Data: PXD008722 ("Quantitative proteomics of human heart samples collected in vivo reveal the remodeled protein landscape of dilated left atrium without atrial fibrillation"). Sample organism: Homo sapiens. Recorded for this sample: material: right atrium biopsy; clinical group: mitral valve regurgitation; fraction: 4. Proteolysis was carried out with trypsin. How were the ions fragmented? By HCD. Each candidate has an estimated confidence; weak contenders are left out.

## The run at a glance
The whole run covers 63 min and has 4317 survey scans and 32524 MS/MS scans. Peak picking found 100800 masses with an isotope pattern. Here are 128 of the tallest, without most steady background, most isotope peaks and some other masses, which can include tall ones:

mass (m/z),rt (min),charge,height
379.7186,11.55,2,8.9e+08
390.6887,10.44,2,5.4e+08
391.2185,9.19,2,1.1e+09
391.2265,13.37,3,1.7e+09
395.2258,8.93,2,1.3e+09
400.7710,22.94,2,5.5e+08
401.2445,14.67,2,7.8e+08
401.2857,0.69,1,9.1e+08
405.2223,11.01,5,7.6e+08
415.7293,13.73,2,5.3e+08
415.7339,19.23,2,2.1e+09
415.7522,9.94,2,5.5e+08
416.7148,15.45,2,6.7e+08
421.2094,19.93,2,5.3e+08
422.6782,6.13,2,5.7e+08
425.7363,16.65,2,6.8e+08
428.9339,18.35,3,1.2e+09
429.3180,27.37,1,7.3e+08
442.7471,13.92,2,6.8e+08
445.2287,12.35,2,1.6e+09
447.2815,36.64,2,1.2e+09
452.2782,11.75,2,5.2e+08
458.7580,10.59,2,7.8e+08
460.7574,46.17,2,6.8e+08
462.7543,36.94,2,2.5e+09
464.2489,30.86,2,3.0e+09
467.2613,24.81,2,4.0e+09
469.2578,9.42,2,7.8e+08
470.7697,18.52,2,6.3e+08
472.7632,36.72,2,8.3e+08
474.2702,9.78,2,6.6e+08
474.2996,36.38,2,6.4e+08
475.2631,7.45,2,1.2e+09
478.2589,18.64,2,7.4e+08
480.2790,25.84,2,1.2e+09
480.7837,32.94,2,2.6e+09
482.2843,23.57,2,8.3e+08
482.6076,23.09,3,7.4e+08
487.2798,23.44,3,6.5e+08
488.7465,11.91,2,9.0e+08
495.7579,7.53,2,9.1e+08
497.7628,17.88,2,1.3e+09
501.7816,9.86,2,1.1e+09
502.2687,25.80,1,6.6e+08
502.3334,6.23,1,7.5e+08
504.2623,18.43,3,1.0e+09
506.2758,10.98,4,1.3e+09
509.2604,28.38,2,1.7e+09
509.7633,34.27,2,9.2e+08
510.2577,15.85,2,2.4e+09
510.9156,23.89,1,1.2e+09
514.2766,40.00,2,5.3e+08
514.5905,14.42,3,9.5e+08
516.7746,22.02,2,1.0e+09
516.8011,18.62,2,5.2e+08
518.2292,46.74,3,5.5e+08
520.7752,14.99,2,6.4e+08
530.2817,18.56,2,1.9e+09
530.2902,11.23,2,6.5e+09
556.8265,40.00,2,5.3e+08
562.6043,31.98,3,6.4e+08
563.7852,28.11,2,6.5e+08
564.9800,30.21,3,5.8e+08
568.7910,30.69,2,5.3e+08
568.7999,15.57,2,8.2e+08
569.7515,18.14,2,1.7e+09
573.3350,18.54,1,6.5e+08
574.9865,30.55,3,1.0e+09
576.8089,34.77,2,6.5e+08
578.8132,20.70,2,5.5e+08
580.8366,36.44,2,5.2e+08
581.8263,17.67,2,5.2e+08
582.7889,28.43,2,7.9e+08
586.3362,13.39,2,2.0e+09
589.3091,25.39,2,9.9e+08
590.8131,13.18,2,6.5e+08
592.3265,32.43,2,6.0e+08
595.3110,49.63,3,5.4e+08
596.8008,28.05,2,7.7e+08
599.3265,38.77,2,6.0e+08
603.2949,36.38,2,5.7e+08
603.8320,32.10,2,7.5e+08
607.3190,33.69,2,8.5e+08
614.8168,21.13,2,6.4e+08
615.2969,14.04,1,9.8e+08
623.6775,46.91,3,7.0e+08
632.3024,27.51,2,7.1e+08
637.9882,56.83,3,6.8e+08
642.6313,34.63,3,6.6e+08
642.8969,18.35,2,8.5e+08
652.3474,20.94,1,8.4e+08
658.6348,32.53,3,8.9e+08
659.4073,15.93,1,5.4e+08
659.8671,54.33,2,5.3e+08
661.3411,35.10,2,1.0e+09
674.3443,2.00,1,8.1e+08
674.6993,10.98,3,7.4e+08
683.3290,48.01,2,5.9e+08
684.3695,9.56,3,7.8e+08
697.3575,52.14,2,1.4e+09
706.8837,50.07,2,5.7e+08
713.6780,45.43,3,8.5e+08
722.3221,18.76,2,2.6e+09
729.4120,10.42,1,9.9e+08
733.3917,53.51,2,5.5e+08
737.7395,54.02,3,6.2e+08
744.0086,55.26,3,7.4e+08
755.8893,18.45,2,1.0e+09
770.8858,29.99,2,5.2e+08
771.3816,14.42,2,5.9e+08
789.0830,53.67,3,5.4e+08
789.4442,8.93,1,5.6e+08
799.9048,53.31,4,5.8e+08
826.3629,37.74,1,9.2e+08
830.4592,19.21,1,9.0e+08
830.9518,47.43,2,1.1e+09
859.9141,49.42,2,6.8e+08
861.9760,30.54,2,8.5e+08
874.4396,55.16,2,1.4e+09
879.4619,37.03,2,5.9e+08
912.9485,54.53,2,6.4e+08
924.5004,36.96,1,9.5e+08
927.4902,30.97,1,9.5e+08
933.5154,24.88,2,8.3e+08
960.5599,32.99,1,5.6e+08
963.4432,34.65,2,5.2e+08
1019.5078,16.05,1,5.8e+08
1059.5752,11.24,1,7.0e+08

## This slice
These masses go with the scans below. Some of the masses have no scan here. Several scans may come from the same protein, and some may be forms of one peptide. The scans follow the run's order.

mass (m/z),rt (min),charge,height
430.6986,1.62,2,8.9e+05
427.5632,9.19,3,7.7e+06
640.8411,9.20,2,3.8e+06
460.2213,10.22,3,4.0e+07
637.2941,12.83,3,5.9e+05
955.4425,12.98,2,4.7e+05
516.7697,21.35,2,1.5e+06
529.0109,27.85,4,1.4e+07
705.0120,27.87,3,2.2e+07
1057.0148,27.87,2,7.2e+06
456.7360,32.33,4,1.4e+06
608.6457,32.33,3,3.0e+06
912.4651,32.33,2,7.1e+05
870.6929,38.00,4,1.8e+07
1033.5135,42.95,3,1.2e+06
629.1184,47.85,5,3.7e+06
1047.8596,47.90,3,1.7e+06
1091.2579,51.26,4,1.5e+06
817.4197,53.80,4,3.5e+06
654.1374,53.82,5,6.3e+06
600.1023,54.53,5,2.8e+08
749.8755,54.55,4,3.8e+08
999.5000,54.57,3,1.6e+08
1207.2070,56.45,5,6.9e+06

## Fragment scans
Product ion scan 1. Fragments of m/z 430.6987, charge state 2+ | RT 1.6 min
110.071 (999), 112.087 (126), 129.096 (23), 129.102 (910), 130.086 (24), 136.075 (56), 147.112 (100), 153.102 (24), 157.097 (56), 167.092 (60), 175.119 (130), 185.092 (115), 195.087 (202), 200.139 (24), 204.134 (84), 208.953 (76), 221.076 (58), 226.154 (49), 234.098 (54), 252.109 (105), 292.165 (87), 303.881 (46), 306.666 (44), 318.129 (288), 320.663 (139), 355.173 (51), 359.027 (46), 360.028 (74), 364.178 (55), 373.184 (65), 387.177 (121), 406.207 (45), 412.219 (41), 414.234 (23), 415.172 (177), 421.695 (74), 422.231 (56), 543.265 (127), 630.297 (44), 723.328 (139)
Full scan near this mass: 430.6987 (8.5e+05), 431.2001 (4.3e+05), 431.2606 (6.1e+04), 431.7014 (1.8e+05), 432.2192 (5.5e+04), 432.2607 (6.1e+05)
Candidate: HGGYKPSD (99%)
Protein: Creatine kinase B-type (CKB, P12277)
Ions assigned:
110.07 → immonium H
318.13 → y3
195.09 → b2
415.17 → b4
723.33 → y7
320.66 → b6^2+
543.27 → b5
387.18 → a4
185.09 → PS internal
252.11 → b3
292.17 → YK internal
421.70 → parent-H2O^2+
167.09 → a2
221.08 → y2
136.08 → immonium Y
157.10 → PS-CO internal
364.18 → b7^2+
234.10 → b3-H2O
355.17 → b7-H2O^2+
226.15 → KP internal
406.21 → GGYK internal

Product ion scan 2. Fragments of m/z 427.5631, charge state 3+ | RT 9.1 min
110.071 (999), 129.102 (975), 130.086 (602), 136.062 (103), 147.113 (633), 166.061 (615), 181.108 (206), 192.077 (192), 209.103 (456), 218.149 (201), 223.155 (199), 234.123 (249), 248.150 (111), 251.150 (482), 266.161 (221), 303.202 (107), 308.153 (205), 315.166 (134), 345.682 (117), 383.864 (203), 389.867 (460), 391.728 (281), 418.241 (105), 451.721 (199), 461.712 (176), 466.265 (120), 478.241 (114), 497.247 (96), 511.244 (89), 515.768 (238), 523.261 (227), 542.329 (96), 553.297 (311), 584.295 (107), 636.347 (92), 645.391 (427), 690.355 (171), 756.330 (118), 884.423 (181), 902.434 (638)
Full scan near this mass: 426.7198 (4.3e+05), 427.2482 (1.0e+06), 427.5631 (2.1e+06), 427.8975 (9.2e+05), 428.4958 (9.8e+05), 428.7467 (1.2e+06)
Candidate: IHKPDHSYGVK (99%)
Protein: Collagen alpha-6(VI) chain (COL6A6, A6NMZ7)
Ions assigned:
110.07 → immonium H
129.10 → y1-H2O
902.43 → y8
147.11 → y1
130.09 → y1-NH3
251.15 → b2
389.87 → y10^3+
553.30 → y5
515.77 → y9^2+
266.16 → HK internal
223.16 → a2
451.72 → y8^2+
884.42 → y8-H2O
690.36 → y6
466.27 → y4
345.68 → y6^2+
478.24 → HKPD internal
303.20 → y3
584.30 → y10^2+

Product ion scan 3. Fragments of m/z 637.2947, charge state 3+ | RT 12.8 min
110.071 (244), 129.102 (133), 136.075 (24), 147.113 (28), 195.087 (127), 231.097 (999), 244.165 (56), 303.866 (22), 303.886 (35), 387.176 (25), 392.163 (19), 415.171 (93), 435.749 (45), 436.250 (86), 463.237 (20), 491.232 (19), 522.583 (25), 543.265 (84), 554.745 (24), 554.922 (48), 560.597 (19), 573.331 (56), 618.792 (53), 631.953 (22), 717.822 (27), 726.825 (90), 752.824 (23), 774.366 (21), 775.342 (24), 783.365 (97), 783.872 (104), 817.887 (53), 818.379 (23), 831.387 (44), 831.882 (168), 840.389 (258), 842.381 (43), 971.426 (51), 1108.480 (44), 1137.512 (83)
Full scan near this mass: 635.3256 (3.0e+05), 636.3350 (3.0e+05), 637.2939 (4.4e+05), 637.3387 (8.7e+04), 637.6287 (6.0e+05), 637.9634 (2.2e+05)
Against scan 1, the neutral mass is about 1049.48 Da heavier. The peaks in common include scan 1's b2, b4 and b5.
Candidate: HGGYKPSDEHKTDLNPD (99%)
Protein: Creatine kinase B-type (CKB, P12277)
Ions assigned:
231.10 → y2
840.39 → b15^2+
110.07 → immonium H
831.88 → b15-NH3^2+
195.09 → b2
783.87 → b14^2+ M+1
783.37 → b14^2+
415.17 → b4
726.83 → b13^2+
543.27 → b5
618.79 → b11^2+
971.43 → b9
831.39 → b15-H2O^2+
1108.48 → b10
842.38 → b8
717.82 → b13-H2O^2+
387.18 → a4
554.75 → b10^2+
136.08 → immonium Y
774.37 → b14-H2O^2+

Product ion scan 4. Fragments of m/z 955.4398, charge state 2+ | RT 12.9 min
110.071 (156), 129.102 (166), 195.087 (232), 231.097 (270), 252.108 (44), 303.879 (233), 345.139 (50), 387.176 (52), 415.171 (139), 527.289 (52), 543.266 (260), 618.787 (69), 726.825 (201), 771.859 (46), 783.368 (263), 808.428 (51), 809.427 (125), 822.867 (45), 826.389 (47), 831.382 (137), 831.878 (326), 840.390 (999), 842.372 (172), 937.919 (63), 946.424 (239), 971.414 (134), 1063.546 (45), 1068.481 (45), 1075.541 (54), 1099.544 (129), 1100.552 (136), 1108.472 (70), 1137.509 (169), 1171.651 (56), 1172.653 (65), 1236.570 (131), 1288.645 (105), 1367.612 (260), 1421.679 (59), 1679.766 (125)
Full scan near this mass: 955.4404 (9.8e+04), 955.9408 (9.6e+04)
The same neutral mass as scan 3, at another charge and at about the same time. The peaks in common include scan 3's b8, b9, b10, b11^2+, b13^2+, b14^2+, b15^2+ and y2.
Candidate: HGGYKPSDEHKTDLNPD (99%)
Protein: Creatine kinase B-type (CKB, P12277)
Ions assigned:
840.39 → b15^2+
831.88 → b15-NH3^2+
231.10 → y2
783.37 → b14^2+
1367.61 → y12
543.27 → b5
946.42 → parent-H2O^2+
195.09 → b2
726.83 → b13^2+
842.37 → b8
110.07 → immonium H
415.17 → b4
831.38 → b15-H2O^2+
971.41 → b9
1236.57 → b11
1679.77 → b15
1108.47 → b10
618.79 → b11^2+
387.18 → a4
345.14 → y3
1068.48 → y9
252.11 → b3

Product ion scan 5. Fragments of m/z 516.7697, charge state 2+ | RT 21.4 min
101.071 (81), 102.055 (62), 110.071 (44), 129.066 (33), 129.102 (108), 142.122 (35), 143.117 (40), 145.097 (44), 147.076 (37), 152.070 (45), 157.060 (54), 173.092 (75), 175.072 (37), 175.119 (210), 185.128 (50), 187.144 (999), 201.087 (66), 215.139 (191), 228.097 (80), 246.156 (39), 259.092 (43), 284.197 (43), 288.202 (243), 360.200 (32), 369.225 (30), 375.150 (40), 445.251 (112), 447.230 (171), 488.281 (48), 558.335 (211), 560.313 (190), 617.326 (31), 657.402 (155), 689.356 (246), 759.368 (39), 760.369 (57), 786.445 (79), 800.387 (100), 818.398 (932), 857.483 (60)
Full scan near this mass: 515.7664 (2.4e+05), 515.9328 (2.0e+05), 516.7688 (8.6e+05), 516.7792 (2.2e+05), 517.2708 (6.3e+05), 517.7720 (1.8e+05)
Candidate: TIEELSNAR (99%)
Protein: Thyroid receptor-interacting protein 11 (TRIP11, Q15643)
Ions assigned:
187.14 → a2
818.40 → y7
689.36 → y6
175.12 → y1
215.14 → b2
560.31 → y5
447.23 → y4
800.39 → y7-H2O
102.06 → immonium E
259.09 → EE internal
246.16 → y2
360.20 → y3

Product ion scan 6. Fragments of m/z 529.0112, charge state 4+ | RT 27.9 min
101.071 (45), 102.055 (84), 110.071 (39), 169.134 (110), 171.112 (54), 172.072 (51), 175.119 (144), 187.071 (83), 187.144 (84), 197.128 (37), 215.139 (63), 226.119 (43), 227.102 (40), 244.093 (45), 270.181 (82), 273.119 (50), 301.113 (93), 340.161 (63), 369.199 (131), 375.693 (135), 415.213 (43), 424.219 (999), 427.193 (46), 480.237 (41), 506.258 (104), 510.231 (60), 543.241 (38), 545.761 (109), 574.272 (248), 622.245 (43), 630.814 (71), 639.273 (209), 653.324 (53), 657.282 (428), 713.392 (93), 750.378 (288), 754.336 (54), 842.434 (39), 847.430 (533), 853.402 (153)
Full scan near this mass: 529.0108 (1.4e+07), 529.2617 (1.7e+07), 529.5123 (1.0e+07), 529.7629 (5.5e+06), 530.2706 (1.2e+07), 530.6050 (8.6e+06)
Candidate: NPQSTEPVLGGGEPPFHGHR (95%)
Protein: Haloacid dehalogenase-like hydrolase domain-containing 5 (HDHD5, Q9BXW7)
Ions assigned:
424.22 → y7^2+
847.43 → y7
657.28 → b6
750.38 → y6
574.27 → y11^2+
639.27 → b6-H2O
853.40 → b8
175.12 → y1
375.69 → y6^2+
369.20 → y3
169.13 → PV-CO internal
545.76 → y10^2+
506.26 → y4
301.11 → GGGE internal
102.06 → immonium E
187.07 → GE internal
270.18 → VLG internal
630.81 → y12^2+
340.16 → b3
510.23 → b5-H2O
171.11 → LG internal
754.34 → b7
653.32 → y5
172.07 → GGG internal
427.19 → b4
101.07 → immonium Q
244.09 → GGE internal
226.12 → PQ internal
227.10 → EP internal
110.07 → immonium H
543.24 → PQSTE internal
197.13 → PV internal

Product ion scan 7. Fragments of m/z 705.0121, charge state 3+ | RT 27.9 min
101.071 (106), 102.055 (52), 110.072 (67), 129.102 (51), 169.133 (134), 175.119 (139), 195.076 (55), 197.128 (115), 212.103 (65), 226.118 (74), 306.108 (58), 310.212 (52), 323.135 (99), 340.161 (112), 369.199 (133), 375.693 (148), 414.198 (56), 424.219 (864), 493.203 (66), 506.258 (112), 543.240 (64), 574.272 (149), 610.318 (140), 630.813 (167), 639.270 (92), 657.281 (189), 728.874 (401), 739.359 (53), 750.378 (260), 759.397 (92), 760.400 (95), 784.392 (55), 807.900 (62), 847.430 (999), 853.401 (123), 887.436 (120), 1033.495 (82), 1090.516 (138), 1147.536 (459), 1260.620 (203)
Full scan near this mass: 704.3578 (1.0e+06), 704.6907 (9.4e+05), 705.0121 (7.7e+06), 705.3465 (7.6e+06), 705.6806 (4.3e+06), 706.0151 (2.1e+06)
Same neutral mass as scan 6, in a different charge state and at about the same time. The peaks in common include scan 6's y3, y4, y6, y6^2+, y7, y7^2+, y11^2+ and y12^2+.
Candidate: NPQSTEPVLGGGEPPFHGHR (99%)
Protein: Haloacid dehalogenase-like hydrolase domain-containing 5 (HDHD5, Q9BXW7)
Ions assigned:
847.43 → y7
424.22 → y7^2+
1147.54 → y11
728.87 → y14^2+
750.38 → y6
1260.62 → y12
657.28 → b6
630.81 → y12^2+
574.27 → y11^2+
375.69 → y6^2+
175.12 → y1
1090.52 → y10
169.13 → PV-CO internal
369.20 → y3
853.40 → b8
887.44 → y17^2+
197.13 → PV internal
340.16 → b3
506.26 → y4
101.07 → immonium Q
323.14 → b3-NH3
639.27 → b6-H2O
1033.50 → y9
226.12 → PQ internal
110.07 → immonium H
212.10 → b2
543.24 → PQSTE internal
414.20 → PQST internal
195.08 → b2-NH3
784.39 → y15-H2O^2+
310.21 → PVL internal
102.06 → immonium E

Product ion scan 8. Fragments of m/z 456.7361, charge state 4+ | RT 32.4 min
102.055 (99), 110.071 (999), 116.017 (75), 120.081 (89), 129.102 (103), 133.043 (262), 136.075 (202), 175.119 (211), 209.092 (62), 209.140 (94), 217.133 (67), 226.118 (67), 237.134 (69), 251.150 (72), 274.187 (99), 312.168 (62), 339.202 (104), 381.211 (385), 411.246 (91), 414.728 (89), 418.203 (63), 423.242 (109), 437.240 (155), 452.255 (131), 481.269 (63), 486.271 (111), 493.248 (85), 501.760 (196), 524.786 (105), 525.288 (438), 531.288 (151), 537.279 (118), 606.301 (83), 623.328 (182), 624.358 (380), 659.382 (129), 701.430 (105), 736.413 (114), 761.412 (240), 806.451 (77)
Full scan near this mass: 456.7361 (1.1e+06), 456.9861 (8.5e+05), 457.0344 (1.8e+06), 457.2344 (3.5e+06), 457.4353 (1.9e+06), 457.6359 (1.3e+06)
Candidate: YLRDVNC[+57.0215]PFKIQDR (99%)
Protein: RNA transcription, translation and transport factor protein (RTRAF, Q9Y224)
Ions assigned:
133.04 → immonium C(cam)
175.12 → y1
136.08 → immonium Y
531.29 → y4
452.26 → y7^2+
659.38 → y5
120.08 → immonium F
806.45 → y6
217.13 → b3^2+
418.20 → y3

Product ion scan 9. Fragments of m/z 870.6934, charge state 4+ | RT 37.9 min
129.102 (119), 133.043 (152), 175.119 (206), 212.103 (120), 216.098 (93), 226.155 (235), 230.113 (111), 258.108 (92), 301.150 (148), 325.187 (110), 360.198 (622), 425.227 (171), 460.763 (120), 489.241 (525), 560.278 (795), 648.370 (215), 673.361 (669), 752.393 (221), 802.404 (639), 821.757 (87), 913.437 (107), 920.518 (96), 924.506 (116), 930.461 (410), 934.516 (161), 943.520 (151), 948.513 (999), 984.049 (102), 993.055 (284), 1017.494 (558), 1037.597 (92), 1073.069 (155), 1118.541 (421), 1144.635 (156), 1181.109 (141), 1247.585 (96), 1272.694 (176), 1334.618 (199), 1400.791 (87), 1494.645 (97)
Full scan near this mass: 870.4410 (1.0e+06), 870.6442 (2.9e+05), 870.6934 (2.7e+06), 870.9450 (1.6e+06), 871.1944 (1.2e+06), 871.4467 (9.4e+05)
Candidate: unassigned

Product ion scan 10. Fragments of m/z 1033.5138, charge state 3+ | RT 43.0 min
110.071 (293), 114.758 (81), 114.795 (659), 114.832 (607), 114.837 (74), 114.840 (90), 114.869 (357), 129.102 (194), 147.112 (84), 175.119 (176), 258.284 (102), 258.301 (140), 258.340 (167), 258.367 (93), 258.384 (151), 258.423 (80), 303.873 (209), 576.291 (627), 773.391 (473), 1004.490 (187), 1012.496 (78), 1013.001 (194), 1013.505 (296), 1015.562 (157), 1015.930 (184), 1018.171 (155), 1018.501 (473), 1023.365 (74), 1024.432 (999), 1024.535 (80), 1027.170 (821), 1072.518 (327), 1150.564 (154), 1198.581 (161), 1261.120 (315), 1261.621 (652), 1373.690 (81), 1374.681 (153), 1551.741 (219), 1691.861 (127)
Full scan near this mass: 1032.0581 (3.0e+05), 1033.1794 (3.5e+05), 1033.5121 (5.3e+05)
Candidate: TSAGTRQPQFISRDWHGVPGQVDAAMAGR via the M+2 peak (60%); or another sequence or form (40%)
Protein: Vitronectin (VTN, P04004), if the peptide is right
Ions assigned:
1027.17 → parent-NH3^3+
1261.62 → b23^2+ M+1
576.29 → y6
773.39 → b14^2+
1072.52 → y11
1261.12 → b23^2+
1013.51 → b18^2+ M+1
110.07 → immonium H
1551.74 → y15
1013.00 → b18^2+
1004.49 → b18-NH3^2+
175.12 → y1

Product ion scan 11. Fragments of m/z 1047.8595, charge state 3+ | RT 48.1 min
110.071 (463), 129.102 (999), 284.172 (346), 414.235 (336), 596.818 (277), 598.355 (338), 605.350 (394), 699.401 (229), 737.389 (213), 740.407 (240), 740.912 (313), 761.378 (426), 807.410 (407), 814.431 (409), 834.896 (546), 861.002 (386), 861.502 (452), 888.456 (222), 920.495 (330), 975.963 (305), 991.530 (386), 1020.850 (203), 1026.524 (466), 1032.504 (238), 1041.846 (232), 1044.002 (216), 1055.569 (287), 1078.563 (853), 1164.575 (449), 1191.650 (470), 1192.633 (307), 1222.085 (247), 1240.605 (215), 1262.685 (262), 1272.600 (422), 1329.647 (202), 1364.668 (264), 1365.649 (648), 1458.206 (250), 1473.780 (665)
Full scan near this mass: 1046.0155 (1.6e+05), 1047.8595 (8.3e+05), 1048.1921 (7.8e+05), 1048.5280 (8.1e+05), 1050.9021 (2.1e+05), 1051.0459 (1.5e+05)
Candidate: KVADALTN[+0.9840]AVAHVDDM[+15.9949]PNALSALSDLHAHK (99%)
Protein: Hemoglobin subunit alpha (HBA1, P69905) (or a close relative)
Ions assigned:
129.10 → y1-H2O
1078.56 → y10
1473.78 → y14
834.90 → b16^2+
1191.65 → y11
1026.52 → parent-CH4SO^3+
110.07 → immonium H
1164.58 → y22^2+
761.38 → b15^2+
1272.60 → y24^2+
814.43 → b8
807.41 → y7
605.35 → y5
991.53 → y9
284.17 → y2
598.36 → b6
414.24 → b4
920.50 → y8
1192.63 → b12
975.96 → b19^2+
1055.57 → b11
596.82 → b12^2+
1364.67 → y26^2+
1262.69 → y12
1222.09 → y23^2+
1032.50 → b20^2+
1041.85 → parent-H2O^3+
699.40 → b7
1044.00 → y19^2+
1240.61 → y24-CH4SO^2+
737.39 → y14^2+

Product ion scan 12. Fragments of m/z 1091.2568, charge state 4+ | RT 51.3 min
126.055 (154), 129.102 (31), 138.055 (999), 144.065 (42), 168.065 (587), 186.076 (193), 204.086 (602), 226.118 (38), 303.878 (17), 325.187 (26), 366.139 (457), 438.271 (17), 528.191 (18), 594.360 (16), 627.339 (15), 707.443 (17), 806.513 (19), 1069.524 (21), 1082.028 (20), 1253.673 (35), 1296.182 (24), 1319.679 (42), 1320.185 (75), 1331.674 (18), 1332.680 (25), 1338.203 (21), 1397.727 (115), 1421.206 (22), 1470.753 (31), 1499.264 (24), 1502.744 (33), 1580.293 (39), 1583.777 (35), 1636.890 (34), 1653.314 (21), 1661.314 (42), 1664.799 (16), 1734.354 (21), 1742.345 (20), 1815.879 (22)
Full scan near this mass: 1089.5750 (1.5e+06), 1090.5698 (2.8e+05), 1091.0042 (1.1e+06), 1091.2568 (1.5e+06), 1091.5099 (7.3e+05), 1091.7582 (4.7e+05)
Candidate: unidentified

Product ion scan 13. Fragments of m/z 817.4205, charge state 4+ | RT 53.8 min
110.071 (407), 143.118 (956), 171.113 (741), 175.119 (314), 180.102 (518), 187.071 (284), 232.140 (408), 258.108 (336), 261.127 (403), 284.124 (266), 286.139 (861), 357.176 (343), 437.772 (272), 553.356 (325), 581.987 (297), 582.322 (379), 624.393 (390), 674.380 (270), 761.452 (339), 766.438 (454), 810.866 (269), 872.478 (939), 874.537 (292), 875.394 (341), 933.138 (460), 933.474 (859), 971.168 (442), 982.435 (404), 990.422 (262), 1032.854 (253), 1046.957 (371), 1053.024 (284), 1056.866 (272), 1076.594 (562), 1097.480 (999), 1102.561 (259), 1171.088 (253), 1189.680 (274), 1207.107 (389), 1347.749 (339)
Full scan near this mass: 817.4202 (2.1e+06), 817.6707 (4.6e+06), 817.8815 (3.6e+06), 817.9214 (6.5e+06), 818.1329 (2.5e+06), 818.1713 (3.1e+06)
Candidate: VADALTNAVAHVDDMPN[+0.9840]ALSALSDLHAHKLR (98%)
Protein: Hemoglobin subunit alpha (HBA1, P69905) (or a close relative)
Ions assigned:
143.12 → a2
872.48 → y16^2+
286.14 → b3
933.47 → y26^3+ M+1
171.11 → b2
1076.59 → y9
933.14 → y26^3+
766.44 → y14^2+
110.07 → immonium H
624.39 → y5
582.32 → y16^3+ M+1
357.18 → b4
1347.75 → y12
761.45 → y6
258.11 → ADA internal
553.36 → y4
175.12 → y1
581.99 → y16^3+
874.54 → y7
187.07 → AD internal
1053.02 → y19^2+
1189.68 → y10
437.77 → y7^2+
674.38 → y12^2+
284.12 → PN[+0.9840]A internal
1102.56 → y20^2+
1171.09 → y21^2+
1032.85 → y29^3+

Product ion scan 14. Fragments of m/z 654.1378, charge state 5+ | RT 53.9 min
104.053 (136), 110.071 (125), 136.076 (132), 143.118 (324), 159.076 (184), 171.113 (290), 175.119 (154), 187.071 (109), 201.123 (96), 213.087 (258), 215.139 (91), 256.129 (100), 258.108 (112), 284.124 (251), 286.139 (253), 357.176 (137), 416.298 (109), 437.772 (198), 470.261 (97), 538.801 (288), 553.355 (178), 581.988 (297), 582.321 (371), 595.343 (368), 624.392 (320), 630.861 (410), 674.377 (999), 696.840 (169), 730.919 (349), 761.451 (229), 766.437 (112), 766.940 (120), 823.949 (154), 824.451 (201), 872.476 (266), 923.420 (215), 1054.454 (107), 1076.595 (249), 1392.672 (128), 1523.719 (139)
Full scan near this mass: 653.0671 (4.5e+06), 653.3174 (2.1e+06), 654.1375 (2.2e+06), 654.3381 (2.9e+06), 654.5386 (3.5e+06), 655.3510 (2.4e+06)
The same neutral mass as scan 13, in a different charge state and at about the same time. Shared peaks include scan 13's y5, y6, y7^2+, y9, y12^2+, y14^2+, y16^2+ and y16^3+.
Candidate: VADALTNAVAHVDDMPN[+0.9840]ALSALSDLHAHKLR (98%)
Protein: Hemoglobin subunit alpha (HBA1, P69905) (or a close relative)
Ions assigned:
674.38 → y12^2+
630.86 → y11^2+
582.32 → y16^3+ M+1
595.34 → y10^2+
730.92 → y13^2+
143.12 → a2
624.39 → y5
581.99 → y16^3+
171.11 → b2
538.80 → y9^2+
872.48 → y16^2+
213.09 → PN[+0.9840] internal
286.14 → b3
284.12 → PN[+0.9840]A internal
1076.60 → y9
761.45 → y6
824.45 → y15^2+ M+1
437.77 → y7^2+
159.08 → SA internal
553.36 → y4
696.84 → b14^2+
823.95 → y15^2+
175.12 → y1
1523.72 → b15
357.18 → b4
104.05 → immonium M
1392.67 → b14
110.07 → immonium H
766.94 → y14^2+ M+1
258.11 → ADA internal
766.44 → y14^2+
187.07 → AD internal
416.30 → y3
470.26 → b5
201.12 → LS internal
215.14 → LT internal

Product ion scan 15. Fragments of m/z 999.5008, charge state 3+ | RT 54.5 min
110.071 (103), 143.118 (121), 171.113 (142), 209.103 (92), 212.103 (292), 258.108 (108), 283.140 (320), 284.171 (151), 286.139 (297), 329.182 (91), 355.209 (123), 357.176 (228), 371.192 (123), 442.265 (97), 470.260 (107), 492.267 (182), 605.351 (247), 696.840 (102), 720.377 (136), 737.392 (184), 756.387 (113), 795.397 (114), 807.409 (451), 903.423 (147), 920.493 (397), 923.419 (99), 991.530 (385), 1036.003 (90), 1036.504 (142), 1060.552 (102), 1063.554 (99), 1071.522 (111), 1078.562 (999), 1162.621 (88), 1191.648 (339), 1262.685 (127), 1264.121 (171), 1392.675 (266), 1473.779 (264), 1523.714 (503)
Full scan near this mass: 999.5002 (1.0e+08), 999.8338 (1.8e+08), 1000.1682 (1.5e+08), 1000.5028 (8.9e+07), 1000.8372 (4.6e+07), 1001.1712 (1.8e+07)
Against scan 14, the neutral mass is about 270.17 Da lighter. The peaks in common include scan 14's b2, b3, b4, b5, b14, b14^2+ and b15. Moved by the same mass, divided by the ion's charge: scan 14's y16^2+ to 737.39 (y14^2+ here).
Candidate: VADALTNAVAHVDDMPNALSALSDLHAHK (99%)
Protein: Hemoglobin subunit alpha (HBA1, P69905) (or a close relative)
Ions assigned:
1078.56 → y10
1523.71 → b15
807.41 → y7
920.49 → y8
991.53 → y9
1191.65 → y11
283.14 → PNA internal
286.14 → b3
212.10 → PN internal
1392.68 → b14
1473.78 → y14
605.35 → y5
357.18 → b4
737.39 → y14^2+
492.27 → y4
1264.12 → y24^2+
284.17 → y2
903.42 → b18^2+
171.11 → b2
1036.50 → y19^2+ M+1
720.38 → y6
1262.69 → y12
371.19 → ADAL internal
355.21 → y3
143.12 → a2
756.39 → b8
1071.52 → y20^2+
258.11 → ADA internal
470.26 → b5
110.07 → immonium H
1060.55 → y10-H2O
696.84 → b14^2+
1063.55 → b11
442.27 → a5
209.10 → AH internal
329.18 → a4
1036.00 → y19^2+
1162.62 → b12

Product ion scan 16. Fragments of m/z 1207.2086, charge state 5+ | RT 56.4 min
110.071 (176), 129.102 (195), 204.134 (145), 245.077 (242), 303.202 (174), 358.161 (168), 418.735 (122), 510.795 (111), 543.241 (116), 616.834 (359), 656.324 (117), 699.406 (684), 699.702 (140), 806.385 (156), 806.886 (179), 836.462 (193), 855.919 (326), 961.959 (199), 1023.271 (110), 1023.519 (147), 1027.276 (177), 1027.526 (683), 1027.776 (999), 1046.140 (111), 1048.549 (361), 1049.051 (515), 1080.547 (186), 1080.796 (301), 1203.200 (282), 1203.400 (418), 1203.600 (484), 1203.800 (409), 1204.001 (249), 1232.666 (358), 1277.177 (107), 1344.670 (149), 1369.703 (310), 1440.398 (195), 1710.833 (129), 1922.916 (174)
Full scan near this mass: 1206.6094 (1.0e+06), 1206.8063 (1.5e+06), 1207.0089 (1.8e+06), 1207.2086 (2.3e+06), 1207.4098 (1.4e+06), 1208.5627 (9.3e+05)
Candidate: no peptide assigned

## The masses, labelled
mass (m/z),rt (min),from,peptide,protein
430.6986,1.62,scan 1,HGGYKPSD,CKB
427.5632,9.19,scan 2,IHKPDHSYGVK,COL6A6
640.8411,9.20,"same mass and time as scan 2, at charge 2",IHKPDHSYGVK,COL6A6
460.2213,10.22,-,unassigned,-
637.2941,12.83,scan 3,HGGYKPSDEHKTDLNPD,CKB
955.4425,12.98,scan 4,HGGYKPSDEHKTDLNPD,CKB
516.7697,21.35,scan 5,TIEELSNAR,TRIP11
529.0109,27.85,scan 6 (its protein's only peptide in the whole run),NPQSTEPVLGGGEPPFHGHR,HDHD5 (rests on one peptide)
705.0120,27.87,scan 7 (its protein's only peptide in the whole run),NPQSTEPVLGGGEPPFHGHR,HDHD5 (rests on one peptide)
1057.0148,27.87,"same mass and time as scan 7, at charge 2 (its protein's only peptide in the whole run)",NPQSTEPVLGGGEPPFHGHR,HDHD5 (rests on one peptide)
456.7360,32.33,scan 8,YLRDVNC[+57.0215]PFKIQDR,RTRAF
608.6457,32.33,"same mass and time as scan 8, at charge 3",YLRDVNC[+57.0215]PFKIQDR,RTRAF
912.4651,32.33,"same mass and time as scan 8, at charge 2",YLRDVNC[+57.0215]PFKIQDR,RTRAF
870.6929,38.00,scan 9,unassigned,-
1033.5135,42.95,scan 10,TSAGTRQPQFISRDWHGVPGQVDAAMAGR via the M+2 peak (uncertain),"VTN, if the peptide is right"
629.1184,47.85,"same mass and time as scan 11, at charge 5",KVADALTN[+0.9840]AVAHVDDM[+15.9949]PNALSALSDLHAHK,HBA1 (or a close relative)
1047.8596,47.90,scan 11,KVADALTN[+0.9840]AVAHVDDM[+15.9949]PNALSALSDLHAHK,HBA1 (or a close relative)
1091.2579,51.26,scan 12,unassigned,-
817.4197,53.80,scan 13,VADALTNAVAHVDDMPN[+0.9840]ALSALSDLHAHKLR,HBA1 (or a close relative)
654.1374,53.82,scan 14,VADALTNAVAHVDDMPN[+0.9840]ALSALSDLHAHKLR,HBA1 (or a close relative)
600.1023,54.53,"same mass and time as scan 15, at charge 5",VADALTNAVAHVDDMPNALSALSDLHAHK,HBA1 (or a close relative)
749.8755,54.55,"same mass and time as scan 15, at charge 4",VADALTNAVAHVDDMPNALSALSDLHAHK,HBA1 (or a close relative)
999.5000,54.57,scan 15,VADALTNAVAHVDDMPNALSALSDLHAHK,HBA1 (or a close relative)
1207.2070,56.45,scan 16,unassigned,-

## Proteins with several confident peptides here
- Scans 1, 3 and 4: 2 peptides of Creatine kinase B-type (CKB, P12277). These scans cover residues 97-113 of its 381 residues.
- Scans 11, 13, 14 and 15: 3 peptides of Hemoglobin subunit alpha (HBA1, P69905). These scans cover residues 62-93 of its 142 residues.